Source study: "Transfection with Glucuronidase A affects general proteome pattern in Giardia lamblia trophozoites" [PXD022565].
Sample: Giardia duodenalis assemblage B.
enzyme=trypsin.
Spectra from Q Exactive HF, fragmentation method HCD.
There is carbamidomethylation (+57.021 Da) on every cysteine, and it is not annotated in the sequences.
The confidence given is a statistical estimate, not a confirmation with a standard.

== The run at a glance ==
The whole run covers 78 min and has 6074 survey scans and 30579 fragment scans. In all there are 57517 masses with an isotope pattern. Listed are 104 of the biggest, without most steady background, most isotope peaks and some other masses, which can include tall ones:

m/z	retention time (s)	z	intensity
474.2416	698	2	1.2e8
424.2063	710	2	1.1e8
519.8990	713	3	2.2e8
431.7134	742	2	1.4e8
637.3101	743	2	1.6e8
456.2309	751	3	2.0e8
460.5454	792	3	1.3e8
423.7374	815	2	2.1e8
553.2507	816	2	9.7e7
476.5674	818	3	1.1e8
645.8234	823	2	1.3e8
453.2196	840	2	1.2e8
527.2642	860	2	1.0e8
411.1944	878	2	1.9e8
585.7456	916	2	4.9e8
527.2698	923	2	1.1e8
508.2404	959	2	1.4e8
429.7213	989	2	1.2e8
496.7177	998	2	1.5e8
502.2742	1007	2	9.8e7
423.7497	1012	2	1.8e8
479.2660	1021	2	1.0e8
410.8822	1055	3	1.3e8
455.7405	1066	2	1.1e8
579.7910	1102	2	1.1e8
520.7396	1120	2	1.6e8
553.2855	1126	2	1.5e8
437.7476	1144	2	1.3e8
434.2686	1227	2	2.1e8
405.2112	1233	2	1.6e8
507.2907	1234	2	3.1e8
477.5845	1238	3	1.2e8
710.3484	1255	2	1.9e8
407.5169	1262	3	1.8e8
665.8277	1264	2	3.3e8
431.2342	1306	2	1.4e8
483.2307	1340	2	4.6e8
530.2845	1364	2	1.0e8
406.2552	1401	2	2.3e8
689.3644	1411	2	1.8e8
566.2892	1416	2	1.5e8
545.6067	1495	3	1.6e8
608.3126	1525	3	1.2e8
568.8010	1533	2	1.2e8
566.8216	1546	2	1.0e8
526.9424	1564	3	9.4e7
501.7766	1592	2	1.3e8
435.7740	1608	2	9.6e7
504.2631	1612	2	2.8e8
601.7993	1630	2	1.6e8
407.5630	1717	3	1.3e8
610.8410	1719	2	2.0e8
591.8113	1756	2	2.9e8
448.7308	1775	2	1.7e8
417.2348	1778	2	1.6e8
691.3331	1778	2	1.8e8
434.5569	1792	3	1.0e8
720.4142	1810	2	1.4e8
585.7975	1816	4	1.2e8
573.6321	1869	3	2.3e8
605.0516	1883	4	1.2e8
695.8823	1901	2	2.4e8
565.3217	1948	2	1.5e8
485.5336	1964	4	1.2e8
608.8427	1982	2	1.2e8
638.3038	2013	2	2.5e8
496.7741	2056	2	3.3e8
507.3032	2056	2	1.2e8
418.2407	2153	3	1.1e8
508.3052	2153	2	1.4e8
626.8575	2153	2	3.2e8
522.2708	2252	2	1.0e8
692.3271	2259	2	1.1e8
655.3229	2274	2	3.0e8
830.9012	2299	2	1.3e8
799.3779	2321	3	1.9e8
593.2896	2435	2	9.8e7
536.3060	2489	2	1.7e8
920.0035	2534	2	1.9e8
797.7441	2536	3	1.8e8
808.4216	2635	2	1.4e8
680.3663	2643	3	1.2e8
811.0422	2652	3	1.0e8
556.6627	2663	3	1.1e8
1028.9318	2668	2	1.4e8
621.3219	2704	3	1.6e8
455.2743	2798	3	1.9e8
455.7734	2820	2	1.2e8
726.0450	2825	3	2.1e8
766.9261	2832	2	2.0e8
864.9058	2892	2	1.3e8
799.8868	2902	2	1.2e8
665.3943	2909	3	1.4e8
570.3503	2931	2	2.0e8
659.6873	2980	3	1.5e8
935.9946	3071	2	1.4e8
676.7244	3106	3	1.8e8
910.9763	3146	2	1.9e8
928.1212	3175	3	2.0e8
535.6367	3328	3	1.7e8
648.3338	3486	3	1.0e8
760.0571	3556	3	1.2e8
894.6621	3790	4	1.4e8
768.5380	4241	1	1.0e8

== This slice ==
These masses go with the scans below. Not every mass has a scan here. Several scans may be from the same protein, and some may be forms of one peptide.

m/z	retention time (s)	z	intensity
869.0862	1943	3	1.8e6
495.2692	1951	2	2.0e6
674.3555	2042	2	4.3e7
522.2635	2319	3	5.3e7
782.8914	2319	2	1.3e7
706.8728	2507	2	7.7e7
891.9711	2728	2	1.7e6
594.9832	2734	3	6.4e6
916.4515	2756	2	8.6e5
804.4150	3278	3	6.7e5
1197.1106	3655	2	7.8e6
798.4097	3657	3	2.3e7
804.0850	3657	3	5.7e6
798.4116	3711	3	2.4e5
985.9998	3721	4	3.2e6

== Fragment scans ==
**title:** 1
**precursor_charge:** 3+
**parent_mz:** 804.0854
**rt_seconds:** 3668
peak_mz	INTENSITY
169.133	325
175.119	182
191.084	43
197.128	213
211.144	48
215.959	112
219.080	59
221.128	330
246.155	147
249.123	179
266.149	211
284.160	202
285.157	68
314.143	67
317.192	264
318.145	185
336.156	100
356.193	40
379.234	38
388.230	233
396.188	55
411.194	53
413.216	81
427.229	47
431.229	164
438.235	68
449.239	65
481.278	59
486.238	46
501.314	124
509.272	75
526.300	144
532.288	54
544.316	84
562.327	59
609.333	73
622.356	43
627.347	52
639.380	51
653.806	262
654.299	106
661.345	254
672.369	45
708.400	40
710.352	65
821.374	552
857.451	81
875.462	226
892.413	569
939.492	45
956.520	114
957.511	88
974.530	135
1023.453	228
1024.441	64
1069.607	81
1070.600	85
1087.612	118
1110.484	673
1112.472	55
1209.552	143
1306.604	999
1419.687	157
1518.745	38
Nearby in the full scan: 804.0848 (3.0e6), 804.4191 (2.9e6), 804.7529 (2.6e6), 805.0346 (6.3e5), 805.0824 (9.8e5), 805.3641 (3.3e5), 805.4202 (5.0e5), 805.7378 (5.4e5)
Hits:
1) TFSILGANAVLP[Oxidation]VSMACCLAAAR isolated at M+1 (probable, 90%)
What each peak is:
ion	m/z
y1	175.119
y2	246.155
y3	317.192
y4	388.230
y5	501.314
y6	661.345
y7	821.374
y7²⁺	411.194
y8	892.413
y9	1023.453
y10	1110.484
y11	1209.552
b2	249.123
b3	336.156
b4	449.239
b5	562.327
b9	875.462
b10	974.530
b11	1087.612
b3-H2O	318.145
b4-H2O	431.229
b5-H2O	544.316
b7-H2O	672.369
b9-H2O	857.451
b10-H2O	956.520
b10-NH3	957.511
b11-H2O	1069.607
a2	221.128
internal SM-CO	191.084
internal SM	219.080
internal NAV	285.157
internal GANA	314.143
internal LGAN	356.193

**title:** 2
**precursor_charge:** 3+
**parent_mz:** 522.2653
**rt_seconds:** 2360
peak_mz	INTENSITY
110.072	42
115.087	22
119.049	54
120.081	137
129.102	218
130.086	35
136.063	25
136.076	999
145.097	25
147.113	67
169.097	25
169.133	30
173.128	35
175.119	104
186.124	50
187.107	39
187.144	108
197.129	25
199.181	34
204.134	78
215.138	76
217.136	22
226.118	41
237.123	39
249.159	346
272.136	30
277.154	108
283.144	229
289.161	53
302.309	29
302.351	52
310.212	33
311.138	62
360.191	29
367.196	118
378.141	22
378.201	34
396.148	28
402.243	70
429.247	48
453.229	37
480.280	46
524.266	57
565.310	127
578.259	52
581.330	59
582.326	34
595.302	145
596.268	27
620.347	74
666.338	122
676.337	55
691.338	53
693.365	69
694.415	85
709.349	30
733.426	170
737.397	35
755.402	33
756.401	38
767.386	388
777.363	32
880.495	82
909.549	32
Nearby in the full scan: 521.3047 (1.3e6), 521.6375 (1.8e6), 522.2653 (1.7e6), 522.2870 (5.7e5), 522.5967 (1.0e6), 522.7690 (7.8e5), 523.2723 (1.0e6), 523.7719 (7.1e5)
Hits:
1) EEHISLYQYLNR (confident, 99%)
What each peak is:
ion	m/z
y1	175.119
y2	289.161
y3	402.243
y4	565.310
y5	693.365
b3	396.148
b5	596.268
b6	709.349
y2-NH3	272.136
y5-NH3	676.337
b3-H2O	378.141
b5-H2O	578.259
b6-H2O	691.338
Imm-H	110.072
Imm-Y	136.076
Apparently also in the isolation window: YLTAAAMFR, 2+, precursor 522.27. Ions: b2 277.154, b3 378.201, y3 453.229, y4 524.266, y5 595.302, y6 666.338, y7 767.386

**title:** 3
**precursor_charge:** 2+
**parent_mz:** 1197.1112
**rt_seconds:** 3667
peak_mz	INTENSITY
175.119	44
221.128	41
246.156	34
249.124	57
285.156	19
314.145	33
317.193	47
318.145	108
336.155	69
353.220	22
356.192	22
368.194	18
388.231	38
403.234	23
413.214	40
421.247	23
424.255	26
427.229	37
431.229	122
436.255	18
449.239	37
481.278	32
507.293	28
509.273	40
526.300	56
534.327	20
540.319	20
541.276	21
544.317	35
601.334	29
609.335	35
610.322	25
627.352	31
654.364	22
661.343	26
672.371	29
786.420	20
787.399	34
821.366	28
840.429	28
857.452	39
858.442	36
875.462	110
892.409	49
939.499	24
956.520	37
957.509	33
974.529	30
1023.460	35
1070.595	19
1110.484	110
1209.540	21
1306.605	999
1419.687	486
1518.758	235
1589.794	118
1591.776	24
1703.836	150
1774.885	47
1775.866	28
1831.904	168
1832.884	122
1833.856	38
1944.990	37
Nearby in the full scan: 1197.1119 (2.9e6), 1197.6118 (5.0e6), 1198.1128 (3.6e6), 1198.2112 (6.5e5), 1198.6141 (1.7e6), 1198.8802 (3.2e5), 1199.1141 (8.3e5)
Hits:
1) TFSILGANAVLPVSMACCLAAAR (confident, 99%)
What each peak is:
ion	m/z
y1	175.119
y2	246.156
y3	317.193
y4	388.231
y6	661.343
y8	892.409
y9	1023.460
y10	1110.484
y11	1209.540
y12	1306.605
y13	1419.687
y14	1518.758
y15	1589.794
y16	1703.836
y17	1774.885
y18	1831.904
y19	1944.990
b2	249.124
b3	336.155
b4	449.239
b9	875.462
b10	974.529
b3-H2O	318.145
b4-H2O	431.229
b5-H2O	544.317
b6-H2O	601.334
b7-H2O	672.371
b8-H2O	786.420
b8-NH3	787.399
b9-H2O	857.452
b9-NH3	858.442
b10-H2O	956.520
b10-NH3	957.509
b11-NH3	1070.595
a2	221.128
a4	421.247
internal NAV	285.156
internal GANA	314.145
internal LGAN	356.192

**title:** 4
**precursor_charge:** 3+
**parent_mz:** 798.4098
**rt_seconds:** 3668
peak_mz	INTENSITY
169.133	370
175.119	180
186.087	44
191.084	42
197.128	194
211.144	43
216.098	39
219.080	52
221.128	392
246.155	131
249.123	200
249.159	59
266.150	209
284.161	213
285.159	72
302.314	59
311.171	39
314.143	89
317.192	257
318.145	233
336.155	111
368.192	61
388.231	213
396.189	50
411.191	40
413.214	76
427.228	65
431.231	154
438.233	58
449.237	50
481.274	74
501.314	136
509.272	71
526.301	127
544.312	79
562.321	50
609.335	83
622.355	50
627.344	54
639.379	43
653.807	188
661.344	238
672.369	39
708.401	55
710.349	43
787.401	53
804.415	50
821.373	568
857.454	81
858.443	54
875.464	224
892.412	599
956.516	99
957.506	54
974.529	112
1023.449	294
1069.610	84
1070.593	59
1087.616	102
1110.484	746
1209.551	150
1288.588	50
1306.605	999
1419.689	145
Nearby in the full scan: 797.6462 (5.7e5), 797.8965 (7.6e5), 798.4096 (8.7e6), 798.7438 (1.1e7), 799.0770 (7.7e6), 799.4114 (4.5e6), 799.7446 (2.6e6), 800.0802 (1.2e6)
Same neutral mass as scan 3, in a different charge state and at about the same time. The peaks in common include scan 3's y4, y6, y8, y9, y10, y11, y12 and y13.
Hits:
1) TFSILGANAVLPVSMACCLAAAR (confident, 99%)
What each peak is:
ion	m/z
y1	175.119
y2	246.155
y3	317.192
y4	388.231
y5	501.314
y6	661.344
y7	821.373
y7²⁺	411.191
y8	892.412
y9	1023.449
y10	1110.484
y11	1209.551
y12	1306.605
y12²⁺	653.807
y13	1419.689
y13²⁺	710.349
b2	249.123
b3	336.155
b4	449.237
b5	562.321
b9	875.464
b10	974.529
b11	1087.616
y12-H2O	1288.588
b3-H2O	318.145
b4-H2O	431.231
b5-H2O	544.312
b7-H2O	672.369
b8-NH3	787.401
b9-H2O	857.454
b10-H2O	956.516
b10-NH3	957.506
b11-H2O	1069.610
b11-NH3	1070.593
a2	221.128
internal PV-CO	169.133
internal AN	186.087
internal SM-CO	191.084
internal PV	197.128
internal LP	211.144
internal SM	219.080
internal PVS-H2O	266.150
internal PVS	284.161
internal GANA	314.143

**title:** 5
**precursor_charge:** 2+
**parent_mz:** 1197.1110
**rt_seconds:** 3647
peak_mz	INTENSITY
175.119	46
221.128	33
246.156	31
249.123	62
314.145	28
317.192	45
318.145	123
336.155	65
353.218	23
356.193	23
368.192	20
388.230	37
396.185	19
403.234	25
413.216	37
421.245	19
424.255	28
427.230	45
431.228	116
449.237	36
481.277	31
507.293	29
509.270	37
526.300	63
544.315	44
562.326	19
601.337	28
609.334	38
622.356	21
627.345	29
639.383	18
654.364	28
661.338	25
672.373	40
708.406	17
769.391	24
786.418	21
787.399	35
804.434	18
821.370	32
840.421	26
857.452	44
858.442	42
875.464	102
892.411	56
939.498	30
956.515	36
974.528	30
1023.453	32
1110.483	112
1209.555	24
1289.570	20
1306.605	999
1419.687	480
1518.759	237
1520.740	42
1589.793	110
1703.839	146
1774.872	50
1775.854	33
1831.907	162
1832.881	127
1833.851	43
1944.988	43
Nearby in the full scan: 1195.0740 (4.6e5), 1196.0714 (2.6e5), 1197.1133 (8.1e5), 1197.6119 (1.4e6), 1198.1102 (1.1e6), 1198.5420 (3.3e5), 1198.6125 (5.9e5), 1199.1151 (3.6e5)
The same neutral mass as scan 4, at another charge and at about the same time. Shared peaks include scan 4's y6, y7, y8, y9, y10, y11, y12 and y13.
Hits:
1) TFSILGANAVLPVSMACCLAAAR (confident, 99%)
What each peak is:
ion	m/z
y1	175.119
y2	246.156
y3	317.192
y4	388.230
y6	661.338
y7	821.370
y8	892.411
y9	1023.453
y10	1110.483
y11	1209.555
y12	1306.605
y13	1419.687
y14	1518.759
y15	1589.793
y16	1703.839
y17	1774.872
y18	1831.907
y19	1944.988
b2	249.123
b3	336.155
b4	449.237
b5	562.326
b9	875.464
b10	974.528
y12-NH3	1289.570
b3-H2O	318.145
b4-H2O	431.228
b5-H2O	544.315
b6-H2O	601.337
b7-H2O	672.373
b8-H2O	786.418
b8-NH3	787.399
b9-H2O	857.452
b9-NH3	858.442
b10-H2O	956.515
a2	221.128
a4	421.245
internal GANA	314.145
internal LGAN	356.193

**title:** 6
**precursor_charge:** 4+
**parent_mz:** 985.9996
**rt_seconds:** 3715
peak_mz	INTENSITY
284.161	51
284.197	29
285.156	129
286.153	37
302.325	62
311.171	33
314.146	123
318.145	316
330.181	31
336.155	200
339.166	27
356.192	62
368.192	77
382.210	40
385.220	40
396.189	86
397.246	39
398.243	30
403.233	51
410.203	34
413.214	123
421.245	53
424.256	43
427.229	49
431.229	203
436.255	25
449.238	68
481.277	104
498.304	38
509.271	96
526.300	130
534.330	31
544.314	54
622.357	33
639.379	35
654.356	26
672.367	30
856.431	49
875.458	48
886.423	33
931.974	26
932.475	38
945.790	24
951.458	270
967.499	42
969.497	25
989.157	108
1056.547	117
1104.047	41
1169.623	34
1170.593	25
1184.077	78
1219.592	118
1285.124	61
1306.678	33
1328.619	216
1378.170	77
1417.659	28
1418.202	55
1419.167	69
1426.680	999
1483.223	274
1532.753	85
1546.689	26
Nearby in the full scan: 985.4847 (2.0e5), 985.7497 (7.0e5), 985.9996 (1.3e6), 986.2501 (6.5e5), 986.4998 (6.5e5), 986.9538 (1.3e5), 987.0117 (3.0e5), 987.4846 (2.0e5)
Hits:
1) TFSILGANAVLPVSMACCLAAAREEHISLYQYLNR isolated at M+2 (confident, 98%)
What each peak is:
ion	m/z
y6	856.431
y7	969.497
y8	1056.547
y9	1169.623
y10	1306.678
y15²⁺	931.974
y16²⁺	967.499
y18²⁺	1104.047
y19²⁺	1184.077
y20²⁺	1219.592
y21²⁺	1285.124
y22²⁺	1328.619
y23²⁺	1378.170
y24²⁺	1426.680
y24³⁺	951.458
y25²⁺	1483.223
y25³⁺	989.157
y26²⁺	1532.753
b3	336.155
b4	449.238
b9	875.458
y3-NH3	385.220
y24-H2O²⁺	1417.659
b3-H2O	318.145
b4-H2O	431.229
b5-H2O	544.314
b7-H2O	672.367
a4	421.245
internal PVS	284.161
internal ILG	284.197
internal NAV	285.156
internal RE	286.153
internal GANA	314.146
internal LGAN	356.192
internal LPVS	397.246
y15²⁺ iso1	932.475

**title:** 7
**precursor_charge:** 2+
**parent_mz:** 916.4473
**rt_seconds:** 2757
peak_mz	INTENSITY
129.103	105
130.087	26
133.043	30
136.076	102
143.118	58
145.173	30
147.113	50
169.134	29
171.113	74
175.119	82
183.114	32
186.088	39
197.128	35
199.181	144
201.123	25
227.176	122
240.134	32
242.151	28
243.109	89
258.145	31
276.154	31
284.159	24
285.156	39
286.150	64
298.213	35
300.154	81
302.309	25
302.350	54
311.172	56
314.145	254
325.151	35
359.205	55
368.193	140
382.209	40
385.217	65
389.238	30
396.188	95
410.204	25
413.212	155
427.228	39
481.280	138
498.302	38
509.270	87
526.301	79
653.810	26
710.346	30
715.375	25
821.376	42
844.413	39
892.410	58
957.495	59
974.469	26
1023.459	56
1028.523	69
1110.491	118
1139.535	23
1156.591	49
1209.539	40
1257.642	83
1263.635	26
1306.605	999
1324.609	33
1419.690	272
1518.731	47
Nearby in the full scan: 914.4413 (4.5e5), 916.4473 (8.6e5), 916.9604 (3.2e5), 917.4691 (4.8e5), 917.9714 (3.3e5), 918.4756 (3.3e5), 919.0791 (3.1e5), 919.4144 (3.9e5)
Compared with scan 5, this peptide measures about 561.33 Da lighter. The peaks in common include that scan's y7, y8, y9, y10, y11, y12, y13 and y14. Shifted by that mass: scan 5's b9 to 314.145 (b4 here).
Hits:
1) GANAVLPVSMACCLAAAR (confident, 99%)
What each peak is:
ion	m/z
y1	175.119
y7	821.376
y8	892.410
y9	1023.459
y10	1110.491
y11	1209.539
y12	1306.605
y12²⁺	653.810
y13	1419.690
y13²⁺	710.346
y14	1518.731
b3	243.109
b4	314.145
b5	413.212
b6	526.301
b5-NH3	396.188
b6-NH3	509.270
a4	286.150
a5	385.217
a6	498.302
internal AV-CO	143.118
internal PV-CO	169.134
internal AV	171.113
internal AN	186.088
internal PV	197.128
internal PVS	284.159
internal NAV	285.156
Imm-C(cam)	133.043

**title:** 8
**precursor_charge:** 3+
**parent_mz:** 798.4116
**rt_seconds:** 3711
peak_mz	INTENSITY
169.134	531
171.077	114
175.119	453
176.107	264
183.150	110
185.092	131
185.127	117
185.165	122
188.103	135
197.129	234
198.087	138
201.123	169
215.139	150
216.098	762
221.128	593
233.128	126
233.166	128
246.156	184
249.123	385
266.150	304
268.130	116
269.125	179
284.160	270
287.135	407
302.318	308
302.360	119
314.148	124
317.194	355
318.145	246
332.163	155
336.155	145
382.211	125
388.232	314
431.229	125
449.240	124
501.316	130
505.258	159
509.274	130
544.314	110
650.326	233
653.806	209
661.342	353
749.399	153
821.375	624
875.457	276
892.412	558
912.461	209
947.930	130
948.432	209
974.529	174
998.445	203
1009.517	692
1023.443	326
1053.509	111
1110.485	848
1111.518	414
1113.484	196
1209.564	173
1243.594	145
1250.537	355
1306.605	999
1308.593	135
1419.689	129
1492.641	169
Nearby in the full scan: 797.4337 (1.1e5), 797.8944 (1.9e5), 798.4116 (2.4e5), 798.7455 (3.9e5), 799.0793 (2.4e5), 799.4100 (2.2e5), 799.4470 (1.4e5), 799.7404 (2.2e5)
Same neutral mass as scan 3, in a different charge state. Recurring here: scan 3's y4, y6, y8, y9, y10, y11, y12 and y13.
Hits:
1) TFSILGANAVLPVSMACCLAAAR (confident, 99%)
What each peak is:
ion	m/z
y1	175.119
y2	246.156
y3	317.194
y4	388.232
y5	501.316
y6	661.342
y7	821.375
y8	892.412
y9	1023.443
y10	1110.485
y11	1209.564
y12	1306.605
y12²⁺	653.806
y13	1419.689
b2	249.123
b3	336.155
b4	449.240
b9	875.457
b10	974.529
b3-H2O	318.145
b4-H2O	431.229
b5-H2O	544.314
a2	221.128
internal PV-CO	169.134
internal LA	185.127
internal PV	197.129
internal SI	201.123
internal PVS-H2O	266.150
internal PVS	284.160
internal GANA	314.148

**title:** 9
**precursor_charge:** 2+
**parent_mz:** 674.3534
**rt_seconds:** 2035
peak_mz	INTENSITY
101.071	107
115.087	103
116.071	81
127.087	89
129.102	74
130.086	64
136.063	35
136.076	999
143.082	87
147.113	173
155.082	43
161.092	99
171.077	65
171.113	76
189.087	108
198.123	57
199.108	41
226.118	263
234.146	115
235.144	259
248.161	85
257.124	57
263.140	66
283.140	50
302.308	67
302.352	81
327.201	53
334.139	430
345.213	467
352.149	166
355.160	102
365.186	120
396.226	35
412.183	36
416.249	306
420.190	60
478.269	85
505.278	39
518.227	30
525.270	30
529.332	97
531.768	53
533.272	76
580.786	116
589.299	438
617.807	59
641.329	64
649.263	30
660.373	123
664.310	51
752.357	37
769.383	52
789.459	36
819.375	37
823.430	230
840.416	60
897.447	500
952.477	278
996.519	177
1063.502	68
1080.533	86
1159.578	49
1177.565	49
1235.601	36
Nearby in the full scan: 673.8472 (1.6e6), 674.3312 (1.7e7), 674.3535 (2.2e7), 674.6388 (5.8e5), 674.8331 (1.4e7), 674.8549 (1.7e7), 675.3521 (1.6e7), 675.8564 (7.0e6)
Hits:
1) LGPQEYMIAPTK (confident, 99%)
What each peak is:
ion	m/z
y1	147.113
y2	248.161
y3	345.213
y4	416.249
y5	529.332
y6	660.373
y7	823.430
y8	952.477
y9	1080.533
y10²⁺	589.299
y11²⁺	617.807
b2	171.113
b4	396.226
b5	525.270
b7	819.375
y1-H2O	129.102
y1-NH3	130.086
y3-H2O	327.201
y9-NH3	1063.502
y9-H2O²⁺	531.768
y10-H2O	1159.578
y10-NH3²⁺	580.786
internal GP-CO	127.087
internal GP	155.082
internal PQ-CO	198.123
internal PT	199.108
internal PQ	226.118
internal GPQ	283.140
internal PQE	355.160
internal GPQE	412.183
internal PQEY	518.227
internal PQEYM	649.263
Imm-Q	101.071
Imm-Y	136.076
Apparently also in the isolation window: STYVGAQYLMSK, 2+, precursor 674.33. Ions: b2 189.087, y2 234.146, b3 352.149, y3 365.186, y4 478.269, y5 641.329, y8 897.447, y9 996.519

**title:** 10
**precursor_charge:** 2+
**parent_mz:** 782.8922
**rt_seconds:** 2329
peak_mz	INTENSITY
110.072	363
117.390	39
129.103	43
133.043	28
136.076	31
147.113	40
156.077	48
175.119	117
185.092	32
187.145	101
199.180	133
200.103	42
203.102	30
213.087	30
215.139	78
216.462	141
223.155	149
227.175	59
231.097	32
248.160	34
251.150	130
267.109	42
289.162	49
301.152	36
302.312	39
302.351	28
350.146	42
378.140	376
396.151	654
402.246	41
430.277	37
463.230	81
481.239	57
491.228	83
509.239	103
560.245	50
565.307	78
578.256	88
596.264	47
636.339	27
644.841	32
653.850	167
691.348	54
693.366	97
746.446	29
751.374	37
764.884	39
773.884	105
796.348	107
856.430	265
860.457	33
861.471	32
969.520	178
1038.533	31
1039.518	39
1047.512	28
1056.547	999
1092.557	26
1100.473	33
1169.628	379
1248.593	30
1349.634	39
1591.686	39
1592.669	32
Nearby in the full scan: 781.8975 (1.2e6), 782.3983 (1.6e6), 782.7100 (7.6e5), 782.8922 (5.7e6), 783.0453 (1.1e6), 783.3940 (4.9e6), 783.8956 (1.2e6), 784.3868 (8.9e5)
The same neutral mass as scan 2, in a different charge state. The peaks in common include that scan's b3, b5, y1, y2, y3, y4 and y5.
Hits:
1) EEHISLYQYLNR (confident, 99%)
What each peak is:
ion	m/z
y1	175.119
y2	289.162
y3	402.246
y4	565.307
y5	693.366
y6	856.430
y7	969.520
y8	1056.547
y9	1169.628
y10²⁺	653.850
b3	396.151
b4	509.239
b5	596.264
y8-H2O	1038.533
y8-NH3	1039.518
y10-H2O²⁺	644.841
b3-H2O	378.140
b4-H2O	491.228
b5-H2O	578.256
b6-H2O	691.348
a2	231.097
a4	481.239
precursor-H2O²⁺	773.884
internal HI-CO	223.155
internal HI	251.150
internal EH	267.109
Imm-H	110.072
Imm-Y	136.076

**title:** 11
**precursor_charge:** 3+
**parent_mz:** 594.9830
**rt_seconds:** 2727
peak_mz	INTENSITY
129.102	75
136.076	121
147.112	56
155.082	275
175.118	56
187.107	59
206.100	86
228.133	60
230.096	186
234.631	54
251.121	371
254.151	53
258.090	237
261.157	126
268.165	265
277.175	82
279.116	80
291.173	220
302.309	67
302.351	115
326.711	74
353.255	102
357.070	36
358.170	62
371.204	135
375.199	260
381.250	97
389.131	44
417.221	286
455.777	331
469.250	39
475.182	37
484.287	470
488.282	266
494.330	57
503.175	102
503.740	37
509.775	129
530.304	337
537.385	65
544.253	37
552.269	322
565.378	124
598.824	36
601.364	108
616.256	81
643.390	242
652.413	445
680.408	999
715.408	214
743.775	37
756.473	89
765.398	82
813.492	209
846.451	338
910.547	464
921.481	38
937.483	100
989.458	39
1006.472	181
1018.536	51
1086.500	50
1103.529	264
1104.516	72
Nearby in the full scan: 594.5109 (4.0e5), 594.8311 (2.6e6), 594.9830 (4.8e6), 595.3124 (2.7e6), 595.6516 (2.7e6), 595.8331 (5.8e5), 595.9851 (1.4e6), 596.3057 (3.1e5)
Hits:
1) DVRLPVPCMNIINGGK (confident, 99%)
What each peak is:
ion	m/z
y1	147.112
y3	261.157
y4	375.199
y5	488.282
y6	601.364
y7	715.408
y8	846.451
y9	1006.472
y9²⁺	503.740
y10	1103.529
y10²⁺	552.269
b3	371.204
b4	484.287
b5²⁺	291.173
b6	680.408
b8	937.483
b8²⁺	469.250
y1-H2O	129.102
y4-NH3	358.170
y9-NH3	989.458
y10-NH3	1086.500
a2	187.107
a6	652.413
internal NI	228.133
internal PC-CO	230.096
internal PC	258.090
internal PCM	389.131
internal PCMN	503.175
internal PCMNI	616.256
Apparently also in the isolation window: MFPGLILGNAR, 2+, precursor 594.83. Ions: y1 175.118, b2 279.116, y4 417.221, y5 530.304, y6 643.390, y7 756.473, y8 813.492, y9 910.547

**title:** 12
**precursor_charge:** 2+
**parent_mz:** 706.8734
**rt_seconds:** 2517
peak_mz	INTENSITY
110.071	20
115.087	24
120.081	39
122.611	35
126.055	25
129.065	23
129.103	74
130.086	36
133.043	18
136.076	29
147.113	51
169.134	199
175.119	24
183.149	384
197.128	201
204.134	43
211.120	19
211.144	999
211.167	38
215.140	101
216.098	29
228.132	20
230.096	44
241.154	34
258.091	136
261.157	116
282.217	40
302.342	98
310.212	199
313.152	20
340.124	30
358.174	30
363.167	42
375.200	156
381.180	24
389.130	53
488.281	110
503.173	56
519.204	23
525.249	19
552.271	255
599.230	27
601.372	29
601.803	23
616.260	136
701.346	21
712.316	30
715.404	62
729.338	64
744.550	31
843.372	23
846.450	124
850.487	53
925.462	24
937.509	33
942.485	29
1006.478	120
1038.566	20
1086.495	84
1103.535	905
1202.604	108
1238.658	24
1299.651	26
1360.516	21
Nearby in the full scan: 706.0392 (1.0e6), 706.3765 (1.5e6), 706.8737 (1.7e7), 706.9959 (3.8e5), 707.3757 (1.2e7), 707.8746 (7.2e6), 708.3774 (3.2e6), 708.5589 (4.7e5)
Against scan 11, this peptide measures about 370.19 Da lighter. The peaks in common include scan 11's y4, y5, y6, y7, y8, y9, y10 and y10²⁺. Moved by the same mass: that scan's b6 to 310.212 (b3 here).
Hits:
1) LPVPCMNIINGGK (confident, 99%)
What each peak is:
ion	m/z
y1	147.113
y2	204.134
y3	261.157
y4	375.200
y5	488.281
y6	601.372
y7	715.404
y8	846.450
y9	1006.478
y10	1103.535
y10²⁺	552.271
y11	1202.604
y11²⁺	601.803
y12	1299.651
b2	211.144
b3	310.212
b8	925.462
y1-H2O	129.103
y1-NH3	130.086
y4-NH3	358.174
y10-NH3	1086.495
a2	183.149
a3	282.217
internal PV-CO	169.134
internal PV	197.128
internal NI	228.132
internal PC-CO	230.096
internal PC	258.091
internal PCM	389.130
internal PCMN	503.173
internal CMNI	519.204
internal PCMNI	616.260
internal PCMNII	729.338
Imm-C(cam)	133.043

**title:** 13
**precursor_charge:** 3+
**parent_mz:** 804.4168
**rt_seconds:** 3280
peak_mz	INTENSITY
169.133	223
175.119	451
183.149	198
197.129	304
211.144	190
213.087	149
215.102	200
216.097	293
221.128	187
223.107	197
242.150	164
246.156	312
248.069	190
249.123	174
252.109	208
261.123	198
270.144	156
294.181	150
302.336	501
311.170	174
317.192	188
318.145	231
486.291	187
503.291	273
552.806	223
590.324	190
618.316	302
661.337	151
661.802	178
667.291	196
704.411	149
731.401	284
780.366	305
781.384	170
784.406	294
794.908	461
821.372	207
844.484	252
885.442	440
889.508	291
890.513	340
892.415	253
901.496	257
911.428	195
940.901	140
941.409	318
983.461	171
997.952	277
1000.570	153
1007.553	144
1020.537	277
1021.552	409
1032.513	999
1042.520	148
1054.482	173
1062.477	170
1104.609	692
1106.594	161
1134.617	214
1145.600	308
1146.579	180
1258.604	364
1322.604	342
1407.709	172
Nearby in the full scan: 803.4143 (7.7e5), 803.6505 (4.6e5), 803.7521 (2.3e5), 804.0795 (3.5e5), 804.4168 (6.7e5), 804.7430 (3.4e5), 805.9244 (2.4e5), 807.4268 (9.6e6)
Hits:
1) TFSILGANAVLPVSM[Oxidation]ACCLAAAR isolated at M+2 (likely, 70%)
2) something unlisted (unlikely, 30%)
What each peak is:
ion	m/z
y1	175.119
y2	246.156
y3	317.192
y6	661.337
y7	821.372
y8	892.415
y12	1322.604
y12²⁺	661.802
b2	249.123
y10-CH4SO	1062.477
y12-CH4SO	1258.604
b3-H2O	318.145
a2	221.128

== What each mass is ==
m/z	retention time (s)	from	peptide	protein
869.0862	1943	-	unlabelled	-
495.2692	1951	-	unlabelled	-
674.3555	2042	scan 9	LGPQEYMIAPTK	phosphopyruvate hydratase (A0A132P053)
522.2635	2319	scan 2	EEHISLYQYLNR	phosphopyruvate hydratase (A0A132P053)
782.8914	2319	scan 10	EEHISLYQYLNR	phosphopyruvate hydratase (A0A132P053)
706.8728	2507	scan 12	LPVPCMNIINGGK	phosphopyruvate hydratase (A0A132P053)
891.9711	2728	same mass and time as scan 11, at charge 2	DVRLPVPCMNIINGGK	phosphopyruvate hydratase (A0A132P053)
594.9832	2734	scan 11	DVRLPVPCMNIINGGK	phosphopyruvate hydratase (A0A132P053)
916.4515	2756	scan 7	GANAVLPVSMACCLAAAR	phosphopyruvate hydratase (A0A132P053)
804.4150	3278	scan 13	TFSILGANAVLPVSM[Oxidation]ACCLAAAR isolated at M+2 (uncertain)	phosphopyruvate hydratase (A0A132P053), if the peptide is right
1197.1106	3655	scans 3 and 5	TFSILGANAVLPVSMACCLAAAR	phosphopyruvate hydratase (A0A132P053)
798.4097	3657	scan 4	TFSILGANAVLPVSMACCLAAAR	phosphopyruvate hydratase (A0A132P053)
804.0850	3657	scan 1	TFSILGANAVLP[Oxidation]VSMACCLAAAR isolated at M+1	phosphopyruvate hydratase (A0A132P053)
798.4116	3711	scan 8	TFSILGANAVLPVSMACCLAAAR	phosphopyruvate hydratase (A0A132P053)
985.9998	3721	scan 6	TFSILGANAVLPVSMACCLAAAREEHISLYQYLNR isolated at M+2	phosphopyruvate hydratase (A0A132P053)

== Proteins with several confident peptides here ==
- Scans 1, 2, 3, 4, 5, 6, 7, 8, 9, 10, 11 and 12: 7 peptides of phosphopyruvate hydratase (QR46_0277, A0A132P053). These scans cover residues 106-140, 154-169 and 175-186 of its 445 residues. Scan 13 may belong here too.